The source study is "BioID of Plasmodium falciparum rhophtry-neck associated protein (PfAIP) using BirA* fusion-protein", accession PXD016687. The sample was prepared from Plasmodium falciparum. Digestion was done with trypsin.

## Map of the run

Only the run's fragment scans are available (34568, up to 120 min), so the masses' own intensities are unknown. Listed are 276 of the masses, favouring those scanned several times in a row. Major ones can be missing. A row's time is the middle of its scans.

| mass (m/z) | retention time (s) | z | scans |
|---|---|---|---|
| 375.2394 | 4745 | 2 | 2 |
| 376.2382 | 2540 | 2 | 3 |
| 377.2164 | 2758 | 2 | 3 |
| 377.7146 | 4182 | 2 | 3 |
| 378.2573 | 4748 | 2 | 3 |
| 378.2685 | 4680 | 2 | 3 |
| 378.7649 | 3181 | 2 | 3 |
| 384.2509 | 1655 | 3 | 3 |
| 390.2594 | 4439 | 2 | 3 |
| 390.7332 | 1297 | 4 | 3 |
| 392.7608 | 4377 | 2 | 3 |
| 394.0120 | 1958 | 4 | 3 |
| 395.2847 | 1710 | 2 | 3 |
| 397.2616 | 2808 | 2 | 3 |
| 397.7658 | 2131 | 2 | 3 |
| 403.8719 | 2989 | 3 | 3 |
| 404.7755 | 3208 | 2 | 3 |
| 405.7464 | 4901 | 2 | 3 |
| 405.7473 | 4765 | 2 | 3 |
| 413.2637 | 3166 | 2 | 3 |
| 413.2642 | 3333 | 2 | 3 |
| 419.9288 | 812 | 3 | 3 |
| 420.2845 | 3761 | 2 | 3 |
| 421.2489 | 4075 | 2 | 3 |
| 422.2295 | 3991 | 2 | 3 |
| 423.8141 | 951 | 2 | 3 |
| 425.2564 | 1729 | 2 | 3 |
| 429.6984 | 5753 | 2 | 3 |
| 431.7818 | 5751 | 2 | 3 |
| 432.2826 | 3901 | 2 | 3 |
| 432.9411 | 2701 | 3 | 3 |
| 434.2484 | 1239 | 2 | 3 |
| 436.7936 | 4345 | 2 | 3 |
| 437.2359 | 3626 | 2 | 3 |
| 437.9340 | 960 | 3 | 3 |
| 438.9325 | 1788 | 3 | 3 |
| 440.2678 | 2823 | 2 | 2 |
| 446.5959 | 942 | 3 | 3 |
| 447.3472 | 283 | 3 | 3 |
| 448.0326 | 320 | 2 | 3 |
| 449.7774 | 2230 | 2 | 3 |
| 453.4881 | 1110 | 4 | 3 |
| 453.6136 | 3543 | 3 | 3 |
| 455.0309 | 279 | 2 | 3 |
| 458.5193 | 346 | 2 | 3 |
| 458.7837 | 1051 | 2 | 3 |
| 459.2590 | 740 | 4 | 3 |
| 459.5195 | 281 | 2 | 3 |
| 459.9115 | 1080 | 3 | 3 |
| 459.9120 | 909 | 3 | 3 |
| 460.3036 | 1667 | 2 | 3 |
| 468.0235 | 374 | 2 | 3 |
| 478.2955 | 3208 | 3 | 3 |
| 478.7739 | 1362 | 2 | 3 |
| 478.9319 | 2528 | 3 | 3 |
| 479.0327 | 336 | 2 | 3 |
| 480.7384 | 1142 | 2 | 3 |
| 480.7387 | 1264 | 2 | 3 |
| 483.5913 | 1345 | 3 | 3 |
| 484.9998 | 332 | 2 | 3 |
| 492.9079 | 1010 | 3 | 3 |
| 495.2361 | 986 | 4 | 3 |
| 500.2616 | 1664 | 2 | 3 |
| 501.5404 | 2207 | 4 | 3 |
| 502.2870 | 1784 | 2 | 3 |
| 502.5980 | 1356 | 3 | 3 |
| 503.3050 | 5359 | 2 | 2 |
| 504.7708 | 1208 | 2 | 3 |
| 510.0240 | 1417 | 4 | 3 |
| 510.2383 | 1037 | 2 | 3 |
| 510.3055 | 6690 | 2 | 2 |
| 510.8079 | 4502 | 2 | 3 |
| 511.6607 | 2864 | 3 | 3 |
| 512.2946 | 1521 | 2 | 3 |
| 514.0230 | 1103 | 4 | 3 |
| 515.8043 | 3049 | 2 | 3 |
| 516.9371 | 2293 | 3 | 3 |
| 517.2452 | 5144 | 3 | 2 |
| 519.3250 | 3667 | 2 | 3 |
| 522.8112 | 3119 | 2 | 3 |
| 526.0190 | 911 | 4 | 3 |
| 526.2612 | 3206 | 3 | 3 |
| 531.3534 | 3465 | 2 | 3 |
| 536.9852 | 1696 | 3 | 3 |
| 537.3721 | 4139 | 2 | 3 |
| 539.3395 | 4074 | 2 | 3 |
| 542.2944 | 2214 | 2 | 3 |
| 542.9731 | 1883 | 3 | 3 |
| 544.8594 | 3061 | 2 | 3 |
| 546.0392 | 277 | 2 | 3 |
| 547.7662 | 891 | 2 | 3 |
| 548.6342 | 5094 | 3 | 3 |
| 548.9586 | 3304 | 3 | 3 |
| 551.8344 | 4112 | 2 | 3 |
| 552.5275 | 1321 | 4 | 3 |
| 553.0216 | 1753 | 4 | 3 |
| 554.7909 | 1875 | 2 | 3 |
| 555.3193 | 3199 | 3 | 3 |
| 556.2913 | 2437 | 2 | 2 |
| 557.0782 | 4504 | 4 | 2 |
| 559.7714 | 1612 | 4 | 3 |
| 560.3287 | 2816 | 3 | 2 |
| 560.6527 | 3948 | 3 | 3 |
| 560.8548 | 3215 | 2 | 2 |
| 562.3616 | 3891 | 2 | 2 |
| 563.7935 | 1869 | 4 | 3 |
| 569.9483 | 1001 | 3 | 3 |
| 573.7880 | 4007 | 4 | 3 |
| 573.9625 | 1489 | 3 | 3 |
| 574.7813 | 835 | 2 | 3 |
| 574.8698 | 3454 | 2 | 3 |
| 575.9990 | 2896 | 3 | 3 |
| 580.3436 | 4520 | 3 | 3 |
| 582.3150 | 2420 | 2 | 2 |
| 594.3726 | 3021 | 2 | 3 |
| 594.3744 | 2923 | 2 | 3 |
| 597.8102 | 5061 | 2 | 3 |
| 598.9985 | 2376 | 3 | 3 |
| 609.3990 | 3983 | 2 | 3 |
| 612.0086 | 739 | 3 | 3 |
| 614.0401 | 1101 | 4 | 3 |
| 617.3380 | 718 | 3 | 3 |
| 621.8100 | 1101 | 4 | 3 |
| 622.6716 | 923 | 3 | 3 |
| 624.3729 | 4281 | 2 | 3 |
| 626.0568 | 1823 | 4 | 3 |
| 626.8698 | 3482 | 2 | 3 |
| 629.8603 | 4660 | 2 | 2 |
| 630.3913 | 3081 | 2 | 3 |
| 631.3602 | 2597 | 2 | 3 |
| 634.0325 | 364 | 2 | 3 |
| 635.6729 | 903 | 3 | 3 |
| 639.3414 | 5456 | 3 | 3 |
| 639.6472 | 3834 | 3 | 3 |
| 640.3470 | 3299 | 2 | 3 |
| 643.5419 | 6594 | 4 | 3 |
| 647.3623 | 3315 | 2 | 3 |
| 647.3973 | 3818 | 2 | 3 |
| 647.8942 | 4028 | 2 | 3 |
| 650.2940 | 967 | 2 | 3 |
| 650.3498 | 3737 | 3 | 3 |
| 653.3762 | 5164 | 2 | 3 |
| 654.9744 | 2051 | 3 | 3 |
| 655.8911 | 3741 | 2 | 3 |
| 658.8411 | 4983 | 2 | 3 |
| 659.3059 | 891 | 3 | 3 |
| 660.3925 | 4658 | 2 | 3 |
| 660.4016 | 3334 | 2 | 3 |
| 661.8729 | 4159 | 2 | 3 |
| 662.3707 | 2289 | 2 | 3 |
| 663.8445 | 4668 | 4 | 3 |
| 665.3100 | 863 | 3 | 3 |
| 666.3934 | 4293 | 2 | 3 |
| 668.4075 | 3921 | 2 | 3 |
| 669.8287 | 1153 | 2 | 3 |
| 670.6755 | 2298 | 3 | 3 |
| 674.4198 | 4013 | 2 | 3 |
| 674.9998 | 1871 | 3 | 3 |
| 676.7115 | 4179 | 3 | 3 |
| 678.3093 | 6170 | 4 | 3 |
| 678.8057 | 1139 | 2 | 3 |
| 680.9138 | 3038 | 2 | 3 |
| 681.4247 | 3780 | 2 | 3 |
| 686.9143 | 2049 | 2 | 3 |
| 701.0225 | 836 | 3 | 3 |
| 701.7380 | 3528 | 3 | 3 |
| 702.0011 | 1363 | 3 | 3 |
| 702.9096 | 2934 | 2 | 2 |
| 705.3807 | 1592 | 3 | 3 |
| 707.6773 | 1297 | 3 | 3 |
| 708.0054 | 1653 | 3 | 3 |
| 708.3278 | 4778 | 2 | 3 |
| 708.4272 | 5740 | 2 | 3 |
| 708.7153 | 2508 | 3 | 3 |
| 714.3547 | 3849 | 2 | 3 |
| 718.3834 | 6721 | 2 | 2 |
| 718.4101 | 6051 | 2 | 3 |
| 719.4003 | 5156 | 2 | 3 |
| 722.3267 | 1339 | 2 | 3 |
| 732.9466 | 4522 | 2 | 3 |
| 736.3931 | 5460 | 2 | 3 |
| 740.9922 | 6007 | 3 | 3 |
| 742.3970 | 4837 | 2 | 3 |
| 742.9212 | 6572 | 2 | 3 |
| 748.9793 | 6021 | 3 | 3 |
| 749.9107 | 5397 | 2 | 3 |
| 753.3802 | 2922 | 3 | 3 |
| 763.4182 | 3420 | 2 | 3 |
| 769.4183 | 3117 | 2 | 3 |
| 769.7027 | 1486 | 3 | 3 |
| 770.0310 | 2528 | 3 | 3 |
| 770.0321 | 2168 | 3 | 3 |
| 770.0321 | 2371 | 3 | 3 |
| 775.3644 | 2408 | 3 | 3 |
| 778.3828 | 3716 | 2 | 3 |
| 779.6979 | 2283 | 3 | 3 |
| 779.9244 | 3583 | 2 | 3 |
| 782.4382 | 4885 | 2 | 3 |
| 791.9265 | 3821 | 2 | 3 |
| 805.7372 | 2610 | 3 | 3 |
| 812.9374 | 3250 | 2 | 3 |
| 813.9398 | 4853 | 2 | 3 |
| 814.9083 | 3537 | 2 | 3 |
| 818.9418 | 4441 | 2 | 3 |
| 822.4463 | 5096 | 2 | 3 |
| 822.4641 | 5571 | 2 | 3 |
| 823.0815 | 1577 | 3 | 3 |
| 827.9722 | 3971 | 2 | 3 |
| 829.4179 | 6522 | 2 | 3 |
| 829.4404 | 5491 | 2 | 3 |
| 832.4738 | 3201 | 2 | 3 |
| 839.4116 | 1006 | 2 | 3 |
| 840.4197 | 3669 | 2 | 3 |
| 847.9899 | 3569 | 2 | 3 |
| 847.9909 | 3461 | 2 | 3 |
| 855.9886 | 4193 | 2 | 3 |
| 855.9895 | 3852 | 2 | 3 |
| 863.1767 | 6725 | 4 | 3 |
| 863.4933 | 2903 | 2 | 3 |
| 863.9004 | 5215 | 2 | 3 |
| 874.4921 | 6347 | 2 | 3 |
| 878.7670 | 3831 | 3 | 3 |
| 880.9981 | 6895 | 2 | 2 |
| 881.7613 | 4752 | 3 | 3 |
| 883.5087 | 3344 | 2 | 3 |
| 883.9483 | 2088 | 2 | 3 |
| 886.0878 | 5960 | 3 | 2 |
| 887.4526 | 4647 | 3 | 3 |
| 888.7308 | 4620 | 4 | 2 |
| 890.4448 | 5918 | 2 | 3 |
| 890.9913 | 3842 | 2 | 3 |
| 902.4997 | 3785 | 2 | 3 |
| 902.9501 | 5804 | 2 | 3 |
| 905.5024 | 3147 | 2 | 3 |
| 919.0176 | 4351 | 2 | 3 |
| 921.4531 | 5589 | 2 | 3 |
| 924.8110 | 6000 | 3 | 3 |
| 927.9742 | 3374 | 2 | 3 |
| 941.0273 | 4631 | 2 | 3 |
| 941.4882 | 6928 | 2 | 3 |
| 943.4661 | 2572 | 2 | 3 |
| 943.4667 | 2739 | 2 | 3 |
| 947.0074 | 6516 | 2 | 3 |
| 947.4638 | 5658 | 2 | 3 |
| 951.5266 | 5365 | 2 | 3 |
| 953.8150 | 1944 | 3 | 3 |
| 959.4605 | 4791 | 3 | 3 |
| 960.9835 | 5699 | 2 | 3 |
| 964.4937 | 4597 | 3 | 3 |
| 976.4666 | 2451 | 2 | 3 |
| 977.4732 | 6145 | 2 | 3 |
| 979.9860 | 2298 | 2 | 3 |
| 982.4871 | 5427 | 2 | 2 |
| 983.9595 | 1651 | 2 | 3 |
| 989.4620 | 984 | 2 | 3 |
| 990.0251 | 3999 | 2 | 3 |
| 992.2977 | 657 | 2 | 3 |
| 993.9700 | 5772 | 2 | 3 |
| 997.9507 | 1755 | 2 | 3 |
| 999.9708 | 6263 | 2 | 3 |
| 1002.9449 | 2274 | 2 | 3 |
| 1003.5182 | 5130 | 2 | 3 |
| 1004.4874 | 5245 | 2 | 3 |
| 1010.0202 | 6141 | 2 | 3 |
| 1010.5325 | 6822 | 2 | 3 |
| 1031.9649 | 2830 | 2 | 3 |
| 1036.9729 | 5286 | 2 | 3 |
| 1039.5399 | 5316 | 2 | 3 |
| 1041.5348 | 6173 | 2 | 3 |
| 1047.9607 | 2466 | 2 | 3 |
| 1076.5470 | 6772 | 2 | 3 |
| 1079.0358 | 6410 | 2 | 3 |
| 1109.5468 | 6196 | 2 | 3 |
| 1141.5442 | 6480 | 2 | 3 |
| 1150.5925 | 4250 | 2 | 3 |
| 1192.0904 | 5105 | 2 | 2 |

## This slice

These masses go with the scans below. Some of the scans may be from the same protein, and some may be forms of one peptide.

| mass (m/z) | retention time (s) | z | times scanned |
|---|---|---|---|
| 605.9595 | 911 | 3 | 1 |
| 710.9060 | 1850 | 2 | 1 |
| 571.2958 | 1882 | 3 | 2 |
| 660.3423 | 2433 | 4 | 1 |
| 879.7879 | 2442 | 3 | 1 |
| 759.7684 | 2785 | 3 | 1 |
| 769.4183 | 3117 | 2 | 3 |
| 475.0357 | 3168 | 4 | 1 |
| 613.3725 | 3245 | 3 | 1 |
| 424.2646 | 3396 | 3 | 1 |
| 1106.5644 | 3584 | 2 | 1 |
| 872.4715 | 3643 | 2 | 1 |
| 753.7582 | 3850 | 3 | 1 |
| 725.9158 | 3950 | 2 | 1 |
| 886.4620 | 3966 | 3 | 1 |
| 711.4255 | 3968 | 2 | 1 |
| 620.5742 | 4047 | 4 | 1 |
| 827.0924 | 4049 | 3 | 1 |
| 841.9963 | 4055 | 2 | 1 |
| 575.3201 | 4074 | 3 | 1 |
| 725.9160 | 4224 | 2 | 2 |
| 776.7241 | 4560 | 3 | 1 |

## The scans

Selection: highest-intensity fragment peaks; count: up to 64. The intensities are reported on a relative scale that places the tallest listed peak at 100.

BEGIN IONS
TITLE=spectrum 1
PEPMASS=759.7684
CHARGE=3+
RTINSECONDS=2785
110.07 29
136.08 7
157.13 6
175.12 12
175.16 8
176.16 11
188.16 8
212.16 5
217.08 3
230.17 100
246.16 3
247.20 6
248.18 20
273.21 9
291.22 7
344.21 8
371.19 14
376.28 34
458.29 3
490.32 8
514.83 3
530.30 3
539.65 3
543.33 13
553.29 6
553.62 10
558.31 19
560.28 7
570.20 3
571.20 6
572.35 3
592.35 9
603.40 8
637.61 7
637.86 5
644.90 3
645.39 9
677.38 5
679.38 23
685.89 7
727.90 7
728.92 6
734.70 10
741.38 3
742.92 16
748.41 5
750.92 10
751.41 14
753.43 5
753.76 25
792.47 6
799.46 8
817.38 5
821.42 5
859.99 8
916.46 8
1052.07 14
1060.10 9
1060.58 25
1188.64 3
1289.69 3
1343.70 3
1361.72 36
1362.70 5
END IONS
Sequence: (+229.16)-NVDK(+229.16)LNNNNISSEK(+229.16) at M+1, 99%
Protein: Helicase ATP-binding domain-containing protein (PF3D7_1302500, Q8IET9)
Fragment annotation:
- cleaved tag, 230.17
- b1, 344.21
- y1, 376.28
- b4^2, 458.29
- b5^2, 514.83
- b3, 558.31
- y3, 592.35
- b8-NH3^2, 677.38
- y4, 679.38
- b8^2, 685.89
- b9^2, 742.92
- precursor-H2O^3, 753.43
- precursor-NH3^3, 753.76
- y5, 792.47
- b10^2, 799.46
- y11^2, 859.99
- y10-H2O, 1343.70
- y10, 1361.72

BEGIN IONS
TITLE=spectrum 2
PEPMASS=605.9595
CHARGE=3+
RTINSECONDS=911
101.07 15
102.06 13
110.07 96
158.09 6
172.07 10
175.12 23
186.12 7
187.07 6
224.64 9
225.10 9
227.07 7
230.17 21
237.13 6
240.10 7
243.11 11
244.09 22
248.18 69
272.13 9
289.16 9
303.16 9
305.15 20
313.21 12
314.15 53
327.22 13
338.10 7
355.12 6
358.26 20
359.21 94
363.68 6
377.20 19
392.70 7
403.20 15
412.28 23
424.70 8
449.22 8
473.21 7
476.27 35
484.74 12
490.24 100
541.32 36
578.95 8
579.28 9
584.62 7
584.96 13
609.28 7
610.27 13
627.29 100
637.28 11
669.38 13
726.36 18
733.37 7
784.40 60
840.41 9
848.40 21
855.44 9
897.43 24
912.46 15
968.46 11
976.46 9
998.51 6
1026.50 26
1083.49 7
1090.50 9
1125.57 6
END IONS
Sequence: (+229.16)-M(+15.99)VEQDAGNVHSNNR, 99%
Protein: Uncharacterized protein (PF3D7_1014900, Q8IJP6)
Fragment annotation:
- imm Q, 101.07
- imm E, 102.06
- imm H, 110.07
- y1-NH3, 158.09
- int GN, 172.07
- y1, 175.12
- int DA, 187.07
- int HS, 225.10
- cleaved tag, 230.17
- int VH, 237.13
- int AGN, 243.11
- int QD, 244.09
- y2-NH3, 272.13
- y2, 289.16
- y5-H2O^2, 305.15
- y5^2, 314.15
- y6^2, 363.68
- b1, 377.20
- y3, 403.20
- b2-CH4SO, 412.28
- y8^2, 449.22
- y4-NH3, 473.21
- b2, 476.27
- y9^2, 484.74
- y4, 490.24
- b3-CH4SO, 541.32
- precursor-CH4SO^3, 584.62
- precursor-CH4SO^3 isotope, 584.96
- y5-NH3, 610.27
- y5, 627.29
- b4-CH4SO, 669.38
- y6, 726.36
- b4, 733.37
- b5-CH4SO, 784.40
- y7, 840.41
- b5, 848.40
- b6-CH4SO, 855.44
- y8, 897.43
- b7-CH4SO, 912.46
- y9, 968.46
- b7, 976.46
- b8-CH4SO, 1026.50
- y10, 1083.49
- b8, 1090.50
- b9-CH4SO, 1125.57

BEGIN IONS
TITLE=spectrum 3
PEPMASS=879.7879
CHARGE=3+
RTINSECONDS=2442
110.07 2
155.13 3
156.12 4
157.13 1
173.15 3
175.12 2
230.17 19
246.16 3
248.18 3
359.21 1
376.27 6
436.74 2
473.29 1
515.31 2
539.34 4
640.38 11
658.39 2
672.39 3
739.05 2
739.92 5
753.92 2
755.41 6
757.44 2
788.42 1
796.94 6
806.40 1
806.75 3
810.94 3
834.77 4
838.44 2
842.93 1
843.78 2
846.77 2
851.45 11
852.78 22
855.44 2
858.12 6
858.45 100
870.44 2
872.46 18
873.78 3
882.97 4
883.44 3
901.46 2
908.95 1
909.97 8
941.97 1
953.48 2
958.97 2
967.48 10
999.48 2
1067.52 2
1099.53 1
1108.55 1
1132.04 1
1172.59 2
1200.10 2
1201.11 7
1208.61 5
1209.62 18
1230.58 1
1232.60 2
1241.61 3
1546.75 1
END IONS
Sequence: (+229.16)-ERIEDNK(+229.16)YNM(+15.99)DDTYK(+229.16), 99%
Protein: Uncharacterized protein (PF3D7_1014900, Q8IJP6)
Fragment annotation:
- cleaved tag, 230.17
- b1, 359.21
- y1, 376.27
- b5^2, 436.74
- b2, 515.31
- y2, 539.34
- y3, 640.38
- b7^2, 672.39
- b8^2, 753.92
- y4, 755.41
- b4, 757.44
- b9^2, 810.94
- y10-CH4SO^2, 851.45
- b5-NH3, 855.44
- precursor-CH4SO^3, 858.45
- y5, 870.44
- b5, 872.46
- precursor-H2O^3, 873.78
- y10^2, 883.44
- b11^2, 941.97
- y6-CH4SO, 953.48
- b12^2, 999.48
- y7-CH4SO, 1067.52
- y8-CH4SO, 1230.58

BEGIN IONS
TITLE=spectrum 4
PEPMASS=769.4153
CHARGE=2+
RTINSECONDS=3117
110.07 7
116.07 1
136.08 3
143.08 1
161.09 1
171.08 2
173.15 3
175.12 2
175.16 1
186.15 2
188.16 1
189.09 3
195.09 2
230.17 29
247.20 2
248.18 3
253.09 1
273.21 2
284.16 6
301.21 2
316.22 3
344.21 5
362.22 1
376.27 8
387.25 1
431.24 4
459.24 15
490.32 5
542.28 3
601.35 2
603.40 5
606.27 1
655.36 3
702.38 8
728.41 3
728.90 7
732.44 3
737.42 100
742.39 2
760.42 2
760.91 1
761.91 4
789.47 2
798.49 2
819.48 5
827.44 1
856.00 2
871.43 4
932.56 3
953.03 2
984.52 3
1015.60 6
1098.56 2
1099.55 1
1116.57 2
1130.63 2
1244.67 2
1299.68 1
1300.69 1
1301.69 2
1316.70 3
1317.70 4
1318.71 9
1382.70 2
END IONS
Sequence: (+229.16)-NDM(+15.99)LSELNK(+229.16), 90%
Protein: Uncharacterized protein (PF3D7_1014900, Q8IJP6)
Fragment annotation:
- cleaved tag, 230.17
- a1, 316.22
- b1, 344.21
- y1, 376.27
- a2, 431.24
- b2, 459.24
- y2, 490.32
- b3-CH4SO, 542.28
- y3, 603.40
- b3, 606.27
- b4-CH4SO, 655.36
- y4, 732.44
- precursor-CH4SO^2, 737.42
- b5-CH4SO, 742.39
- precursor-H2O^2, 760.42
- precursor-NH3^2, 760.91
- y5, 819.48
- b6-CH4SO, 871.43
- y6, 932.56
- b7-CH4SO, 984.52
- y7-CH4SO, 1015.60
- b8-CH4SO, 1098.56
- y8-CH4SO, 1130.63

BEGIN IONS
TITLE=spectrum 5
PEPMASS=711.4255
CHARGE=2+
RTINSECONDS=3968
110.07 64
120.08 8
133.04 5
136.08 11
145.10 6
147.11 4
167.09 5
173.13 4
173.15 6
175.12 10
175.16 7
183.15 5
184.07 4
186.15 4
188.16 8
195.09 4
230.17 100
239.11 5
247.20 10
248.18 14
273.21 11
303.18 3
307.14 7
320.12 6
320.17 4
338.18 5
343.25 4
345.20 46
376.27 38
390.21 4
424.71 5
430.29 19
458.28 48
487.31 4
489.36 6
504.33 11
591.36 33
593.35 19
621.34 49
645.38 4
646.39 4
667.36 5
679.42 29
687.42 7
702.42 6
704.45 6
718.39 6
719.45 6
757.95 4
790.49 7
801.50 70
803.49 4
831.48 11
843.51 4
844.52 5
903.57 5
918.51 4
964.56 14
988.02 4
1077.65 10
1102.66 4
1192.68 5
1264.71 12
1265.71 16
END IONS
Sequence: (+229.16)-DLYPISQK(+229.16), 99%
Protein: Uncharacterized protein (PF3D7_1014900, Q8IJP6)
Fragment annotation:
- imm Y, 136.08
- cleaved tag, 230.17
- b1, 345.20
- y1, 376.27
- a2, 430.29
- b2, 458.28
- y2-NH3, 487.31
- y2, 504.33
- y3, 591.36
- a3, 593.35
- b3, 621.34
- y4-NH3, 687.42
- precursor-H2O^2, 702.42
- y4, 704.45
- b4, 718.39
- y5, 801.50
- a5, 803.49
- b5, 831.48
- b6, 918.51
- y6, 964.56
- y7, 1077.65

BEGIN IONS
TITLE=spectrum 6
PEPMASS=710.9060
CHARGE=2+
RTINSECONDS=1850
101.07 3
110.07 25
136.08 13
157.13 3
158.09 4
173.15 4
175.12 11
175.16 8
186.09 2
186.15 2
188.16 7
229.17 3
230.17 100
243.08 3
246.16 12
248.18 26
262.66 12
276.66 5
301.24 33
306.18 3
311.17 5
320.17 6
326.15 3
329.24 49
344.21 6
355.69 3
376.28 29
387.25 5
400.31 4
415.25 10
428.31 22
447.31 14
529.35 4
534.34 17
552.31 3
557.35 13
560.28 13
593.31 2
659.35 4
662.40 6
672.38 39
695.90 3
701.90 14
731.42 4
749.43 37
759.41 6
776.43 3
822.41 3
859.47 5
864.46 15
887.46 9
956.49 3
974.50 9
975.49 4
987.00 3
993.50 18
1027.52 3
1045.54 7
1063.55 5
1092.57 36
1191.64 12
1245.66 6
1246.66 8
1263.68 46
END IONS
Sequence: (+229.16)-VVEDSQSAK(+229.16), 99%
Protein: Eukaryotic translation initiation factor 3 subunit C (PF3D7_1206200, Q8I5Y3)
Fragment annotation:
- imm Q, 101.07
- cleaved tag, 230.17
- a1, 301.24
- b1, 329.24
- y1, 376.28
- a2, 400.31
- b2, 428.31
- y2, 447.31
- a3, 529.35
- y3, 534.34
- b3, 557.35
- y4, 662.40
- b4, 672.38
- precursor-H2O^2, 701.90
- y5-H2O, 731.42
- y5, 749.43
- b5, 759.41
- a6, 859.47
- y6, 864.46
- b6, 887.46
- b7-H2O, 956.49
- b7, 974.50
- y7-H2O, 975.49
- y7, 993.50
- b8-H2O, 1027.52
- b8, 1045.54
- y8, 1092.57

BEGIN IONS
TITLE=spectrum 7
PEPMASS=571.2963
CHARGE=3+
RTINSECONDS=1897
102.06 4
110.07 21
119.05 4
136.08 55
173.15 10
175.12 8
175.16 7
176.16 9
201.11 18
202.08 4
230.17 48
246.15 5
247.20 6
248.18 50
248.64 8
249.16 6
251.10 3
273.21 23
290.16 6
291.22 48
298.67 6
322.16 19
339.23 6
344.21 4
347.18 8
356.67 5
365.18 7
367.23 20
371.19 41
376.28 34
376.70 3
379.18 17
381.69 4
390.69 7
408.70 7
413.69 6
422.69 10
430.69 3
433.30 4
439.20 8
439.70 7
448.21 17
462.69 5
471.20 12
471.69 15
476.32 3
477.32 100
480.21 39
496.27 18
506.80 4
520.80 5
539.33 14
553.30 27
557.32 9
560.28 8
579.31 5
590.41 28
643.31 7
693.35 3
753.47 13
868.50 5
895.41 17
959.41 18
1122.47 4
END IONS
Sequence: (+229.16)-HEM(+15.99)NSDYITK(+229.16), 99%
Protein: Uncharacterized protein (PF3D7_1014900, Q8IJP6)
Fragment annotation:
- imm E, 102.06
- imm H, 110.07
- imm Y, 136.08
- int NS, 202.08
- cleaved tag, 230.17
- b2^2, 248.64
- b3^2, 322.16
- a1, 339.23
- b1, 367.23
- y1, 376.28
- b4^2, 379.18
- b5-H2O^2, 413.69
- b5^2, 422.69
- b6-H2O^2, 471.20
- b6-NH3^2, 471.69
- y2, 477.32
- b6^2, 480.21
- b2, 496.27
- b3-CH4SO, 579.31
- y3, 590.41
- b3, 643.31
- b4-CH4SO, 693.35
- y4, 753.47
- y5, 868.50
- b6-CH4SO, 895.41
- b6, 959.41
- b7, 1122.47

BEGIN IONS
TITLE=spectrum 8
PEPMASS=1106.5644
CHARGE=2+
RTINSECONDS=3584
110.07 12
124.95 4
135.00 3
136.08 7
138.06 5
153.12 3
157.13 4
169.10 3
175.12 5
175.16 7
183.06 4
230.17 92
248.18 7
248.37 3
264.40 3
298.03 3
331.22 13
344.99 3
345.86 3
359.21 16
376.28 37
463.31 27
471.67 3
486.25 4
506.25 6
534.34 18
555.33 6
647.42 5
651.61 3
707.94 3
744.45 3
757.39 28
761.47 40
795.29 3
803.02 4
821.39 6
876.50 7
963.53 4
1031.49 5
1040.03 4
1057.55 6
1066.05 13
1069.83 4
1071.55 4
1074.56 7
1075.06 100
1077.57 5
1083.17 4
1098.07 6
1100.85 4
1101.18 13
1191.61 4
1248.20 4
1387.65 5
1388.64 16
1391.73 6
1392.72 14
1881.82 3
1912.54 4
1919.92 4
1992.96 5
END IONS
Sequence: (+229.16)-EM(+15.99)LSDSLNNSN(+0.98)NIASK(+229.16), 98%
Protein: Eukaryotic translation initiation factor 3 subunit C (PF3D7_1206200, Q8I5Y3)
Fragment annotation:
- cleaved tag, 230.17
- a1, 331.22
- b1, 359.21
- y1, 376.28
- y2, 463.31
- b2, 506.25
- y3, 534.34
- b3-CH4SO, 555.33
- y4, 647.42
- b5-CH4SO, 757.39
- y5, 761.47
- b5, 821.39
- y6, 876.50
- y7, 963.53
- b8-CH4SO, 1071.55
- precursor-CH4SO^2, 1074.56
- y8, 1077.57
- y9, 1191.61
- b11-CH4SO, 1387.65
- y11, 1391.73

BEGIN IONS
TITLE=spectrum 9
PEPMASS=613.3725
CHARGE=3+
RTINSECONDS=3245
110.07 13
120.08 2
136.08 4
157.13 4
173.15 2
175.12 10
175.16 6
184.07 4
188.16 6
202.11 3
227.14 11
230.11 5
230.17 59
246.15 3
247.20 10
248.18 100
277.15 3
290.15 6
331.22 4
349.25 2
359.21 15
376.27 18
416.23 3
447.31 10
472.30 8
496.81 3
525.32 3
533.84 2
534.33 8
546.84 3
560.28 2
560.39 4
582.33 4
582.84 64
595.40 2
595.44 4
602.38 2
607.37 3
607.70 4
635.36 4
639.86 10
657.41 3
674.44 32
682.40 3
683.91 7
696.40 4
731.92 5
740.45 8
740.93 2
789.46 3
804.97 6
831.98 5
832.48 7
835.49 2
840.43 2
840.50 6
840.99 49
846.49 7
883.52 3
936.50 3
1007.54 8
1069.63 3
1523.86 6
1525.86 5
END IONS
Sequence: (+229.16)-EIYK(+229.16)GN(+0.98)NLAK(+229.16), 99%
Protein: Uncharacterized protein (PF3D7_1308000, C0H5A5)
Fragment annotation:
- imm Y, 136.08
- cleaved tag, 230.17
- a1, 331.22
- b1, 359.21
- y1, 376.27
- y2, 447.31
- b2, 472.30
- b4^2, 496.81
- b5^2, 525.32
- y3, 560.39
- b6^2, 582.84
- y7^2, 602.38
- precursor-H2O^3, 607.37
- precursor-NH3^3, 607.70
- b3, 635.36
- b7^2, 639.86
- y4-NH3, 657.41
- y4, 674.44
- y8^2, 683.91
- b8^2, 696.40
- b9^2, 731.92
- y9^2, 740.45
- y5, 789.46
- y6, 846.49

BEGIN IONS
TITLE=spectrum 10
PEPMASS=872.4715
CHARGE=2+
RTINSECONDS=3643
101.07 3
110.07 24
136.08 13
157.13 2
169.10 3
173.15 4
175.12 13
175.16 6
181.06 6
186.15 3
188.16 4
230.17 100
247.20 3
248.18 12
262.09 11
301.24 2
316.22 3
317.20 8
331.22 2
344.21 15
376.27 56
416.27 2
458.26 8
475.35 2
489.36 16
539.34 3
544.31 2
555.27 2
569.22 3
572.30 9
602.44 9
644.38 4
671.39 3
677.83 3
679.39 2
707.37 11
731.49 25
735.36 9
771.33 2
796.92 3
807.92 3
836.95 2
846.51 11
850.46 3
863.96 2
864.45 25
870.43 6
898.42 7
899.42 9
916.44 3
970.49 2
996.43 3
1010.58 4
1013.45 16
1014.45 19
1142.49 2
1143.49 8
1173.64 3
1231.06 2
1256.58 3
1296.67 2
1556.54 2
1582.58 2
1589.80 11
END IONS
Sequence: (+229.16)-NNNYYN(+0.98)EIIK(+229.16), 99%
Protein: Uncharacterized protein (PF3D7_1014900, Q8IJP6)
Fragment annotation:
- imm Y, 136.08
- cleaved tag, 230.17
- a1, 316.22
- b1, 344.21
- y1, 376.27
- b2, 458.26
- y2, 489.36
- a3, 544.31
- b3-NH3, 555.27
- b3, 572.30
- y3, 602.44
- a4, 707.37
- y4, 731.49
- b4, 735.36
- y5, 846.51
- a5, 870.43
- b5, 898.42
- b6-NH3, 996.43
- b6, 1013.45
- b6 isotope, 1014.45
- b7, 1142.49

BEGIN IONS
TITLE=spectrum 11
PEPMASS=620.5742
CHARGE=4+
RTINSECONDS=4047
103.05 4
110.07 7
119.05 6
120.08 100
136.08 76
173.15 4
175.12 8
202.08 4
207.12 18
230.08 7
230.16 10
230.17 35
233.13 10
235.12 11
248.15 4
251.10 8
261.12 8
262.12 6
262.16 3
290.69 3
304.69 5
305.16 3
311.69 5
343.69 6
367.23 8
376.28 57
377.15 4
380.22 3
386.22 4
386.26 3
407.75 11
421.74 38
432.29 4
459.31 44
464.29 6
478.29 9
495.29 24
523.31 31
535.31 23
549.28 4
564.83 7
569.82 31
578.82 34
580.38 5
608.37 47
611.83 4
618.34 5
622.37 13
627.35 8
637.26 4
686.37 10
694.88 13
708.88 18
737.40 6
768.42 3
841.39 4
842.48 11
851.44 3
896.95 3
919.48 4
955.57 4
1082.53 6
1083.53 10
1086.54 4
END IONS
Sequence: (+229.16)-HQIPHINSPYFNDYM(+15.99)K(+229.16) at M+1, 99%
Protein: Uncharacterized protein (PF3D7_1014900, Q8IJP6)
Fragment annotation:
- imm H, 110.07
- imm F, 120.08
- imm Y, 136.08
- int NS, 202.08
- int PH-CO, 207.12
- int ND, 230.08
- y2-CH4SO^2, 230.16
- cleaved tag, 230.17
- int PY-CO, 233.13
- int PH, 235.12
- b2^2, 248.15
- int PY, 261.12
- int FN, 262.12
- y2^2, 262.16
- b3^2, 304.69
- y3-CH4SO^2, 311.69
- y3^2, 343.69
- b1, 367.23
- y1, 376.28
- int FND, 377.15
- b8^3, 386.22
- b5^2, 421.74
- y2-CH4SO, 459.31
- b6^2, 478.29
- b2, 495.29
- y2, 523.31
- b7^2, 535.31
- int PHINS, 549.28
- b8-H2O^2, 569.82
- b8^2, 578.82
- a3, 580.38
- b3, 608.37
- b9-H2O^2, 618.34
- y3-CH4SO, 622.37
- b9^2, 627.35
- int PYFND, 637.26
- y3, 686.37
- b10^2, 708.88
- y4-CH4SO, 737.40
- b5, 842.48
- y5-CH4SO, 851.44
- b13^2, 896.95
- b6, 955.57

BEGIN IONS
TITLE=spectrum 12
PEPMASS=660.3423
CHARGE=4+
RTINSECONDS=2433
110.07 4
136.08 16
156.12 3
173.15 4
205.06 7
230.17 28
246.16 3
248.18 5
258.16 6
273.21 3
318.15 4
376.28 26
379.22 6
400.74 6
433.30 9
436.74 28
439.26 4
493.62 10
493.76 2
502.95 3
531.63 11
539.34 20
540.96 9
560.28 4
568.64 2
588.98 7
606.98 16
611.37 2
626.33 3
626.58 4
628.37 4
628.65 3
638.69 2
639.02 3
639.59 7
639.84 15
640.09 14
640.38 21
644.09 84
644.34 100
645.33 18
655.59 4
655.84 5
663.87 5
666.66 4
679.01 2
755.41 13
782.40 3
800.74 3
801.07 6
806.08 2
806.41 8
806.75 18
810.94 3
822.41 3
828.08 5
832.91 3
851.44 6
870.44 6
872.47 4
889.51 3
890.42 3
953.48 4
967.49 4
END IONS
Sequence: (+229.16)-ERIEDNK(+229.16)YNM(+15.99)DDTYK(+229.16) at M+1, 98%
Protein: Uncharacterized protein (PF3D7_1014900, Q8IJP6)
Fragment annotation:
- imm Y, 136.08
- cleaved tag, 230.17
- b2^2, 258.16
- y1, 376.28
- b4^2, 379.22
- b5^2, 436.74
- b6^2, 493.76
- b8^3, 502.95
- y2, 539.34
- b9^3, 540.96
- b3-NH3, 611.37
- y3, 640.38
- precursor-CH4SO^4, 644.09
- precursor-CH4SO^4 isotope, 644.34
- precursor-H2O^4, 655.59
- precursor-NH3^4, 655.84
- b7-NH3^2, 663.87
- b12^3, 666.66
- y4, 755.41
- b9^2, 810.94
- y5, 870.44
- b5, 872.47
- y6-CH4SO, 953.48

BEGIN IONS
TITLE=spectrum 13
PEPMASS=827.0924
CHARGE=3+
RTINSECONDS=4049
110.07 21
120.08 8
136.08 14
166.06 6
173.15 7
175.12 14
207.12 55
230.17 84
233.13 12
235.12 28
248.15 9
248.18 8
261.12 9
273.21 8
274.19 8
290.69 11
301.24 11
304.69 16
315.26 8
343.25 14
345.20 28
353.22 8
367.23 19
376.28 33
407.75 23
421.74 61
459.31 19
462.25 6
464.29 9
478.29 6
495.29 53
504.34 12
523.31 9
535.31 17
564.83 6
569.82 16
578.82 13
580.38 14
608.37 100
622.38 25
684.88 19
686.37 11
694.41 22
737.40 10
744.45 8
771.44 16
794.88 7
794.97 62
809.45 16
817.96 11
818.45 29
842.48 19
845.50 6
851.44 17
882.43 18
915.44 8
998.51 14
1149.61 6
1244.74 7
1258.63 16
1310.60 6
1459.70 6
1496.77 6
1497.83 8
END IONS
Sequence: (+229.16)-HQIPHINSPYFNDYM(+15.99)K(+229.16) at M+1, 98%
Protein: Uncharacterized protein (PF3D7_1014900, Q8IJP6)
Fragment annotation:
- imm H, 110.07
- imm F, 120.08
- imm Y, 136.08
- cleaved tag, 230.17
- b2^2, 248.15
- b3^2, 304.69
- b4^2, 353.22
- b1, 367.23
- y1, 376.28
- b5^2, 421.74
- y2-CH4SO, 459.31
- int PHIN, 462.25
- b6^2, 478.29
- b2, 495.29
- y2, 523.31
- b7^2, 535.31
- b8-H2O^2, 569.82
- b8^2, 578.82
- a3, 580.38
- b3, 608.37
- y3-CH4SO, 622.38
- y3, 686.37
- y4-CH4SO, 737.40
- b5, 842.48
- y5-CH4SO, 851.44
- y5, 915.44
- y6-CH4SO, 998.51
- y8-CH4SO, 1258.63
- y10-CH4SO, 1459.70

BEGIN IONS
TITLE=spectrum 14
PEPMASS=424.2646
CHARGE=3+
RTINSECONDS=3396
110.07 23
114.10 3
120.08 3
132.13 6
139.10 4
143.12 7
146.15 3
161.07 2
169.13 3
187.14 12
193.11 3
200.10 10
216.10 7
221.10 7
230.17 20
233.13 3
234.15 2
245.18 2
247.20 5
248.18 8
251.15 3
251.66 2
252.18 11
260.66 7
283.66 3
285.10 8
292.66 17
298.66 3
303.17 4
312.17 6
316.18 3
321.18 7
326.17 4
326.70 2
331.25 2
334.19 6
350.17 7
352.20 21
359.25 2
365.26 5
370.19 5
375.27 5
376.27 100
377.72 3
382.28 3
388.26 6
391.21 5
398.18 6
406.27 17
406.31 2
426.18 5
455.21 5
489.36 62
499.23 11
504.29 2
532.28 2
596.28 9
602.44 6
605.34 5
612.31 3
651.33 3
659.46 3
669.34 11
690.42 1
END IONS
Sequence: TIHM(+15.99)IGLLK(+229.16), 99%
Protein: Eukaryotic translation initiation factor 3 subunit C (PF3D7_1206200, Q8I5Y3)
Fragment annotation:
- imm H, 110.07
- a2, 187.14
- cleaved tag, 230.17
- y2^2, 245.18
- int IH, 251.15
- int HM(+15.99), 285.10
- b6-H2O^2, 326.17
- b3-H2O, 334.19
- b3, 352.20
- y1-NH3, 359.25
- y1, 376.27
- int IHM(+15.99), 398.18
- int HM(+15.99)IG, 455.21
- y2, 489.36
- b4, 499.23
- y3, 602.44
- b6-CH4SO, 605.34
- b5, 612.31
- b6-H2O, 651.33
- y4, 659.46
- b6, 669.34

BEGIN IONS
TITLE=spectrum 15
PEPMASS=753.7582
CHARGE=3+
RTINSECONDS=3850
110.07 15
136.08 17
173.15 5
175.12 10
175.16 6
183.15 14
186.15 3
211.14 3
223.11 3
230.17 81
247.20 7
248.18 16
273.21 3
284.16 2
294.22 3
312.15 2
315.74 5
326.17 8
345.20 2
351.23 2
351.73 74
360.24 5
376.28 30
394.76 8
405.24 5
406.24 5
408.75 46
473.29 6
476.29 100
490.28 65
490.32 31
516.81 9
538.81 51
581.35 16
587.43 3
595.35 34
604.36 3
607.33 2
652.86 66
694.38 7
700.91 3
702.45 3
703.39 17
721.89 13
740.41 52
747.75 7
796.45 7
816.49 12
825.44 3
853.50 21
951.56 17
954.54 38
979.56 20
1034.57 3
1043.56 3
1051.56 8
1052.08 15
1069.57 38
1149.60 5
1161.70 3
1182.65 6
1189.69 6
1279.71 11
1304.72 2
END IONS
Sequence: (+229.16)-K(+229.16)DNYPIN(+0.98)TISYNK(+229.16) at M+1, 90%
Protein: Uncharacterized protein (PF3D7_1014900, Q8IJP6)
Fragment annotation:
- imm Y, 136.08
- int PI-CO, 183.15
- int PI, 211.14
- cleaved tag, 230.17
- b1^2, 294.22
- int PIN(+0.98), 326.17
- b2^2, 351.73
- y1, 376.28
- b3^2, 408.75
- y2-NH3, 473.29
- b4^2, 490.28
- y2, 490.32
- b5^2, 538.81
- b1, 587.43
- b6^2, 595.35
- b7^2, 652.86
- b8-H2O^2, 694.38
- b2, 702.45
- b8^2, 703.39
- y10^2, 721.89
- y4, 740.41
- precursor-NH3^3, 747.75
- b3, 816.49
- y5, 853.50
- a4, 951.56
- y6, 954.54
- b4, 979.56
- y7-H2O, 1051.56
- y7, 1069.57
- a6, 1161.70
- y8, 1182.65
- b6, 1189.69
- y9, 1279.71
- b7, 1304.72

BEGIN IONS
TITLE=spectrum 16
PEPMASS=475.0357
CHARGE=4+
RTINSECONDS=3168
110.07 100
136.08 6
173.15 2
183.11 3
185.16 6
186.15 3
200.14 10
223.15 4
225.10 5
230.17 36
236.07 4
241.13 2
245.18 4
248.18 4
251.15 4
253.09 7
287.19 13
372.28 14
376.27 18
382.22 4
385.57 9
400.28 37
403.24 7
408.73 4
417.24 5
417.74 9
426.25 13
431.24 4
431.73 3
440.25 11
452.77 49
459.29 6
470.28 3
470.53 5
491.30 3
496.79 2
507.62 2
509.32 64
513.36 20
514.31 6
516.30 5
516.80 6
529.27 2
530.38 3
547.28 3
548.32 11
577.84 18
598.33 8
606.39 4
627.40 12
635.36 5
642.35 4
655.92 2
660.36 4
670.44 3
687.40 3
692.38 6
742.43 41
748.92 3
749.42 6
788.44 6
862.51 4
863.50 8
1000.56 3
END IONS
Sequence: (+229.16)-GILNDHLVTRGDK(+229.16) at M+1, 99%
Protein: Uncharacterized protein (PF3D7_1014900, Q8IJP6)
Fragment annotation:
- imm H, 110.07
- int HL-CO, 223.15
- int DH-CO, 225.10
- cleaved tag, 230.17
- int HL, 251.15
- int DH, 253.09
- b1, 287.19
- a2, 372.28
- y1, 376.27
- y8^3, 385.57
- b2, 400.28
- y5^2, 403.24
- b6-H2O^2, 431.24
- b6-NH3^2, 431.73
- b6^2, 440.25
- y6^2, 452.77
- precursor-H2O^4, 470.28
- precursor-NH3^4, 470.53
- y2, 491.30
- b7^2, 496.79
- b12^3, 507.62
- y7^2, 509.32
- b3, 513.36
- y3, 548.32
- y8^2, 577.84
- b4, 627.40
- y9^2, 635.36
- y4-NH3, 687.40
- y10^2, 692.38
- b5, 742.43
- y11^2, 748.92
- y11^2 isotope, 749.42
- y5-NH3, 788.44

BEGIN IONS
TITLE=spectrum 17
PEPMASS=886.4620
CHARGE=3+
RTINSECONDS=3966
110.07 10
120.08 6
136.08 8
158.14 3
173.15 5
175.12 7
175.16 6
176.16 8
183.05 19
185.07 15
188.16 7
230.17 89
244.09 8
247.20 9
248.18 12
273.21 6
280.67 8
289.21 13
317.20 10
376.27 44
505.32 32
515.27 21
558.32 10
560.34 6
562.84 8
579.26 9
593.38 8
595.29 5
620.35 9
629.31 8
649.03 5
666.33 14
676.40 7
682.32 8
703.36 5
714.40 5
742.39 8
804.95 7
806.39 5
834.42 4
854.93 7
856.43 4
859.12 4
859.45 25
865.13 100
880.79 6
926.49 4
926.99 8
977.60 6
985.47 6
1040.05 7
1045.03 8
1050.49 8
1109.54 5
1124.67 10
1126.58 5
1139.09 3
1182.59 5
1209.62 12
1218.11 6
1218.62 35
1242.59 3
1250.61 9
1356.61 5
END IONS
Sequence: (+229.16)-SM(+15.99)DNINEQENIFK(+229.16)DEK(+229.16), 99%
Protein: Uncharacterized protein (PF3D7_1308000, C0H5A5)
Fragment annotation:
- imm F, 120.08
- cleaved tag, 230.17
- a1, 289.21
- b1, 317.20
- y1, 376.27
- y2, 505.32
- b3-CH4SO, 515.27
- y5^2, 562.84
- b3, 579.26
- y3, 620.35
- b4-CH4SO, 629.31
- y7^2, 676.40
- b5-CH4SO, 742.39
- y9^2, 804.95
- b5, 806.39
- b6-CH4SO, 856.43
- precursor-CH4SO^3, 865.13
- precursor-NH3^3, 880.79
- y11^2, 926.49
- y11^2 isotope, 926.99
- y4, 977.60
- b7-CH4SO, 985.47
- y13^2, 1040.05
- y5, 1124.67

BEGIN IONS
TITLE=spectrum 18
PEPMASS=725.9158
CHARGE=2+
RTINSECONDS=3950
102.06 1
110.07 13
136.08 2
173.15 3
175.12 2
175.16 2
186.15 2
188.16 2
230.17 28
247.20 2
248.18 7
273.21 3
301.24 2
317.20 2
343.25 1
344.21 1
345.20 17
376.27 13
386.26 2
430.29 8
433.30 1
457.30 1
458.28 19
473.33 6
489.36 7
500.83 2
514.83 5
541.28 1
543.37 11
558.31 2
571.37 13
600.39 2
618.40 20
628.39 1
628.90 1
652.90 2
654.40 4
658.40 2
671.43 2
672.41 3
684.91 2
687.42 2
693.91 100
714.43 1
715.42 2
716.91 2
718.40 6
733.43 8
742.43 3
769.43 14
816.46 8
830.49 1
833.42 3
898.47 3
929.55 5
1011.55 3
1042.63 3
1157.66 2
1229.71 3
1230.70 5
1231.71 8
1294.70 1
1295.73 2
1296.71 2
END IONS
Sequence: (+229.16)-DIIM(+15.99)N(+0.98)EIK(+229.16), 99%
Protein: Uncharacterized protein (PF3D7_1014900, Q8IJP6)
Fragment annotation:
- imm E, 102.06
- cleaved tag, 230.17
- a1, 317.20
- b1, 345.20
- y1, 376.27
- a2, 430.29
- b2, 458.28
- y2, 489.36
- a3, 543.37
- b3, 571.37
- y3-H2O, 600.39
- y3, 618.40
- b4-CH4SO, 654.40
- precursor-CH4SO^2, 693.91
- y4-H2O, 715.42
- precursor-H2O^2, 716.91
- b4, 718.40
- y4, 733.43
- b5-CH4SO, 769.43
- y5-CH4SO, 816.46
- b5, 833.42
- b6-CH4SO, 898.47
- y6-CH4SO, 929.55
- b7-CH4SO, 1011.55
- y7-CH4SO, 1042.63

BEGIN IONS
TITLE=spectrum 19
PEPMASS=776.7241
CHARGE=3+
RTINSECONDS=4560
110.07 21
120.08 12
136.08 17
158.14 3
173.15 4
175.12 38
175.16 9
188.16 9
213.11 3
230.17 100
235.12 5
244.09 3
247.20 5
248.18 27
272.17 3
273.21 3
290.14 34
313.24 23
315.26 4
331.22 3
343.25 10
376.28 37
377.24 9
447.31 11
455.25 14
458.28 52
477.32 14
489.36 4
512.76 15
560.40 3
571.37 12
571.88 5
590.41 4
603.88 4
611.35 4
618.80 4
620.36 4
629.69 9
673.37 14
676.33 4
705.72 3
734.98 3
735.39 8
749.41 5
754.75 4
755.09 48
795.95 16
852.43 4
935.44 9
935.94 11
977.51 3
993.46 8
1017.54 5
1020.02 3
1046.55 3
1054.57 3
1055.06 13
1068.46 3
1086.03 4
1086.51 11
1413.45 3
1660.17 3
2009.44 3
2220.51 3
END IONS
Sequence: (+229.16)-LN(+0.98)LYNENPDDFK(+229.16)DDR at M+1, 65%; else (+229.16)-LN(+0.98)LYNEN(+0.98)PDDFK(+229.16)DDR, 25%
Protein: Eukaryotic translation initiation factor 3 subunit C (PF3D7_1206200, Q8I5Y3)
Fragment annotation (top candidate):
- imm F, 120.08
- imm Y, 136.08
- y1, 175.12
- cleaved tag, 230.17
- y2, 290.14
- a1, 315.26
- b1, 343.25
- y5^2, 455.25
- b2, 458.28
- y6^2, 512.76
- b3, 571.37
- y8^2, 618.80
- int DFK(+229.16), 620.36
- int DDFK(+229.16), 735.39
- y13^2, 935.44
- y13^2 isotope, 935.94
- b6, 977.51

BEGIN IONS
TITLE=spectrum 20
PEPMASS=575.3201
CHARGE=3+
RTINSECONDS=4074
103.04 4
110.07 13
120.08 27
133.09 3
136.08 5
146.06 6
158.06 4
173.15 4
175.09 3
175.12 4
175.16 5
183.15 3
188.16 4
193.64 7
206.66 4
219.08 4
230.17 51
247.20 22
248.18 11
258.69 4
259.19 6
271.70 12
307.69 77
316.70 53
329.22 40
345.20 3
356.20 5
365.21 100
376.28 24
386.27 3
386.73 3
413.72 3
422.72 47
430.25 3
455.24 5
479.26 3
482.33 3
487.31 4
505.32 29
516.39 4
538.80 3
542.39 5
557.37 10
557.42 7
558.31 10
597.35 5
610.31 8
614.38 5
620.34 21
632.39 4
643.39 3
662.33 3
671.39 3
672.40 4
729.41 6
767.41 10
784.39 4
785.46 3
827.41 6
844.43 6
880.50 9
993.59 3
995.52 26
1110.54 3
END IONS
Sequence: (+229.16)-RIDN(+0.98)DLFDEK(+229.16), 90%
Protein: Eukaryotic translation initiation factor 3 subunit C (PF3D7_1206200, Q8I5Y3)
Fragment annotation:
- imm F, 120.08
- b1^2, 193.64
- cleaved tag, 230.17
- b3^2, 307.69
- b4-H2O^2, 356.20
- b4^2, 365.21
- y1, 376.28
- b1, 386.27
- b5-H2O^2, 413.72
- b5^2, 422.72
- b6^2, 479.26
- b2-NH3, 482.33
- y2-H2O, 487.31
- y2, 505.32
- b3-NH3, 597.35
- b8^2, 610.31
- b3, 614.38
- y3, 620.34
- b4, 729.41
- y4, 767.41
- b5-NH3, 827.41
- b5, 844.43
- y5, 880.50
- y6, 995.52
- y7, 1110.54

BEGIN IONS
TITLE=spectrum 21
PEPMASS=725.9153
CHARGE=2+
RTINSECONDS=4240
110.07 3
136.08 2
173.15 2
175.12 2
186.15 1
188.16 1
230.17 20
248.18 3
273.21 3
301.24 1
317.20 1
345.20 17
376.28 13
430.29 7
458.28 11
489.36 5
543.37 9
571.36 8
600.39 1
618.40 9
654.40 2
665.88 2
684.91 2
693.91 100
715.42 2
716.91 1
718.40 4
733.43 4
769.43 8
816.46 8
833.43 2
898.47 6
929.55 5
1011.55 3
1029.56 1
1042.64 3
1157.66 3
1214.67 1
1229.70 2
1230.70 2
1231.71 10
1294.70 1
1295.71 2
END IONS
The same precursor as scan 18, but 5 min later. The peaks in common include that scan's b2, b3, b4, b5, y1, y2, y3 and y4.
Sequence: (+229.16)-DIIM(+15.99)N(+0.98)EIK(+229.16), 99%
Protein: Uncharacterized protein (PF3D7_1014900, Q8IJP6)
Fragment annotation:
- cleaved tag, 230.17
- a1, 317.20
- b1, 345.20
- y1, 376.28
- a2, 430.29
- b2, 458.28
- y2, 489.36
- a3, 543.37
- b3, 571.36
- y3-H2O, 600.39
- y3, 618.40
- b4-CH4SO, 654.40
- precursor-CH4SO^2, 693.91
- y4-H2O, 715.42
- precursor-H2O^2, 716.91
- b4, 718.40
- y4, 733.43
- b5-CH4SO, 769.43
- y5-CH4SO, 816.46
- b5, 833.43
- b6-CH4SO, 898.47
- y6-CH4SO, 929.55
- b7-CH4SO, 1011.55
- y7-CH4SO, 1042.64

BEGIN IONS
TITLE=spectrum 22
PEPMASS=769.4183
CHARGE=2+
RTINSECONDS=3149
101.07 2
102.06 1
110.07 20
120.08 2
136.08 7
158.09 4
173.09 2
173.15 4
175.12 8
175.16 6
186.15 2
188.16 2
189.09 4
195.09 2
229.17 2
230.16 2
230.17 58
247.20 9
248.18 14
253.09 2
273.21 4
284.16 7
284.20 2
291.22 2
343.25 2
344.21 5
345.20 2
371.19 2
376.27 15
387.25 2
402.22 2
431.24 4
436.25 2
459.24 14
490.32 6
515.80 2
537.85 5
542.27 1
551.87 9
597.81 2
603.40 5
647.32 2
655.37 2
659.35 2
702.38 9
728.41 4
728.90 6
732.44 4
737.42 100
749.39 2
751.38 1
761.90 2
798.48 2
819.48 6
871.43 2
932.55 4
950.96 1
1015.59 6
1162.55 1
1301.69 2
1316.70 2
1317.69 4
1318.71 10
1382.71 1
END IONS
The same precursor as scan 4. The peaks in common include scan 4's b1, b2, y1, y2, y3, y4, y5 and y6.
Sequence: (+229.16)-NDM(+15.99)LSELNK(+229.16), 99%
Protein: Uncharacterized protein (PF3D7_1014900, Q8IJP6)
Fragment annotation:
- imm E, 102.06
- cleaved tag, 230.17
- b1, 344.21
- y1, 376.27
- a2, 431.24
- b2, 459.24
- y2, 490.32
- b3-CH4SO, 542.27
- y8^2, 597.81
- y3, 603.40
- y4, 732.44
- precursor-CH4SO^2, 737.42
- y5, 819.48
- b6-CH4SO, 871.43
- y6, 932.55
- y7-CH4SO, 1015.59
- b8, 1162.55

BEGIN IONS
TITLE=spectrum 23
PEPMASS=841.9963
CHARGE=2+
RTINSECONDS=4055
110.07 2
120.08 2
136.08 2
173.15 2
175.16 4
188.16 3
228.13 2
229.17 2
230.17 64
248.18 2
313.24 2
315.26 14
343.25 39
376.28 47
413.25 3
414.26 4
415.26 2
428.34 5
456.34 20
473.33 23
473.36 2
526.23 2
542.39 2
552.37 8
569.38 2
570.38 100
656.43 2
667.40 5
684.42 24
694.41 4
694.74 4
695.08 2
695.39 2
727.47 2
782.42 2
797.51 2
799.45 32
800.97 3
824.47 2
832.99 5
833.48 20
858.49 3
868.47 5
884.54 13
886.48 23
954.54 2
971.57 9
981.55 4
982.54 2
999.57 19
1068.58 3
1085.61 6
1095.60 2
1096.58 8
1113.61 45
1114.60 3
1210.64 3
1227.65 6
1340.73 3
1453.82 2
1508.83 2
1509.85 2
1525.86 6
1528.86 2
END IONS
Sequence: (+229.16)-LINNDSINPPK(+229.16), 99%
Protein: Eukaryotic translation initiation factor 3 subunit C (PF3D7_1206200, Q8I5Y3)
Fragment annotation:
- int IN, 228.13
- cleaved tag, 230.17
- a1, 315.26
- b1, 343.25
- y1, 376.28
- a2, 428.34
- b2, 456.34
- y2, 473.33
- a3, 542.39
- b3-H2O, 552.37
- b3, 570.38
- a4, 656.43
- b4-NH3, 667.40
- b4, 684.42
- b5-NH3, 782.42
- y5, 797.51
- b5, 799.45
- precursor-H2O^2, 832.99
- precursor-NH3^2, 833.48
- a6, 858.49
- b6-H2O, 868.47
- y6, 884.54
- b6, 886.48
- a7, 971.57
- b7-H2O, 981.55
- b7-NH3, 982.54
- b7, 999.57
- a8, 1085.61
- b8-H2O, 1095.60
- b8-NH3, 1096.58
- b8, 1113.61
- y9, 1227.65
- y10, 1340.73

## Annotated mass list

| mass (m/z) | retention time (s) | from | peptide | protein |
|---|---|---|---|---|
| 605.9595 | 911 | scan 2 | (+229.16)-M(+15.99)VEQDAGNVHSNNR | Uncharacterized protein (Q8IJP6) |
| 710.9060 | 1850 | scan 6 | (+229.16)-VVEDSQSAK(+229.16) | Eukaryotic translation initiation factor 3 subunit C (Q8I5Y3) |
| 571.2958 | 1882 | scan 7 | (+229.16)-HEM(+15.99)NSDYITK(+229.16) | Uncharacterized protein (Q8IJP6) |
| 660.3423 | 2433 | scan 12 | (+229.16)-ERIEDNK(+229.16)YNM(+15.99)DDTYK(+229.16) at M+1 | Uncharacterized protein (Q8IJP6) |
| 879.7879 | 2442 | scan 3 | (+229.16)-ERIEDNK(+229.16)YNM(+15.99)DDTYK(+229.16) | Uncharacterized protein (Q8IJP6) |
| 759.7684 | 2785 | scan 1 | (+229.16)-NVDK(+229.16)LNNNNISSEK(+229.16) at M+1 | Helicase ATP-binding domain-containing protein (Q8IET9) |
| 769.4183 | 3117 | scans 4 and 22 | (+229.16)-NDM(+15.99)LSELNK(+229.16) | Uncharacterized protein (Q8IJP6) |
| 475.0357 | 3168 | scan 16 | (+229.16)-GILNDHLVTRGDK(+229.16) at M+1 | Uncharacterized protein (Q8IJP6) |
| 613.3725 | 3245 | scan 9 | (+229.16)-EIYK(+229.16)GN(+0.98)NLAK(+229.16) | Uncharacterized protein (C0H5A5) |
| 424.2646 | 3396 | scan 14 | TIHM(+15.99)IGLLK(+229.16) | Eukaryotic translation initiation factor 3 subunit C (Q8I5Y3) |
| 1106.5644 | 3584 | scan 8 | (+229.16)-EM(+15.99)LSDSLNNSN(+0.98)NIASK(+229.16) | Eukaryotic translation initiation factor 3 subunit C (Q8I5Y3) |
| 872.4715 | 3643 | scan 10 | (+229.16)-NNNYYN(+0.98)EIIK(+229.16) | Uncharacterized protein (Q8IJP6) |
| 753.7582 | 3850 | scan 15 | (+229.16)-K(+229.16)DNYPIN(+0.98)TISYNK(+229.16) at M+1 | Uncharacterized protein (Q8IJP6) |
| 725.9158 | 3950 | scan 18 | (+229.16)-DIIM(+15.99)N(+0.98)EIK(+229.16) | Uncharacterized protein (Q8IJP6) |
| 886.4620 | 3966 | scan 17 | (+229.16)-SM(+15.99)DNINEQENIFK(+229.16)DEK(+229.16) | Uncharacterized protein (C0H5A5) |
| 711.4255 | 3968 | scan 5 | (+229.16)-DLYPISQK(+229.16) | Uncharacterized protein (Q8IJP6) |
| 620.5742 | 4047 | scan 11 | (+229.16)-HQIPHINSPYFNDYM(+15.99)K(+229.16) at M+1 | Uncharacterized protein (Q8IJP6) |
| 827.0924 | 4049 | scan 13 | (+229.16)-HQIPHINSPYFNDYM(+15.99)K(+229.16) at M+1 | Uncharacterized protein (Q8IJP6) |
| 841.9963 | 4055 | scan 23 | (+229.16)-LINNDSINPPK(+229.16) | Eukaryotic translation initiation factor 3 subunit C (Q8I5Y3) |
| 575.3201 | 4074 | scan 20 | (+229.16)-RIDN(+0.98)DLFDEK(+229.16) | Eukaryotic translation initiation factor 3 subunit C (Q8I5Y3) |
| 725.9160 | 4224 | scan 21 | (+229.16)-DIIM(+15.99)N(+0.98)EIK(+229.16) | Uncharacterized protein (Q8IJP6) |
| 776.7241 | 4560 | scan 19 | (+229.16)-LN(+0.98)LYNENPDDFK(+229.16)DDR at M+1 (uncertain) | Eukaryotic translation initiation factor 3 subunit C (Q8I5Y3) |

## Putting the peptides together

- Scans 2, 3, 4, 5, 7, 10, 11, 12, 13, 15, 16, 18, 21 and 22: 10 peptides of Uncharacterized protein (PF3D7_1014900, Q8IJP6). These scans cover residues 43-55, 195-207, 281-294, 372-381, 394-408, 701-710, 799-807, 938-945, 1160-1175 and 1188-1195 of its 2279 residues.
- Scans 6, 8, 14, 19, 20 and 23: 6 peptides of Eukaryotic translation initiation factor 3 subunit C (PF3D7_1206200, Q8I5Y3). These scans cover residues 158-172, 326-334, 500-508, 555-570 and 580-600 of its 984 residues.
- Scans 9 and 17: 2 peptides of Uncharacterized protein (PF3D7_1308000, C0H5A5). These scans cover residues 257-266 and 271-286 of its 830 residues.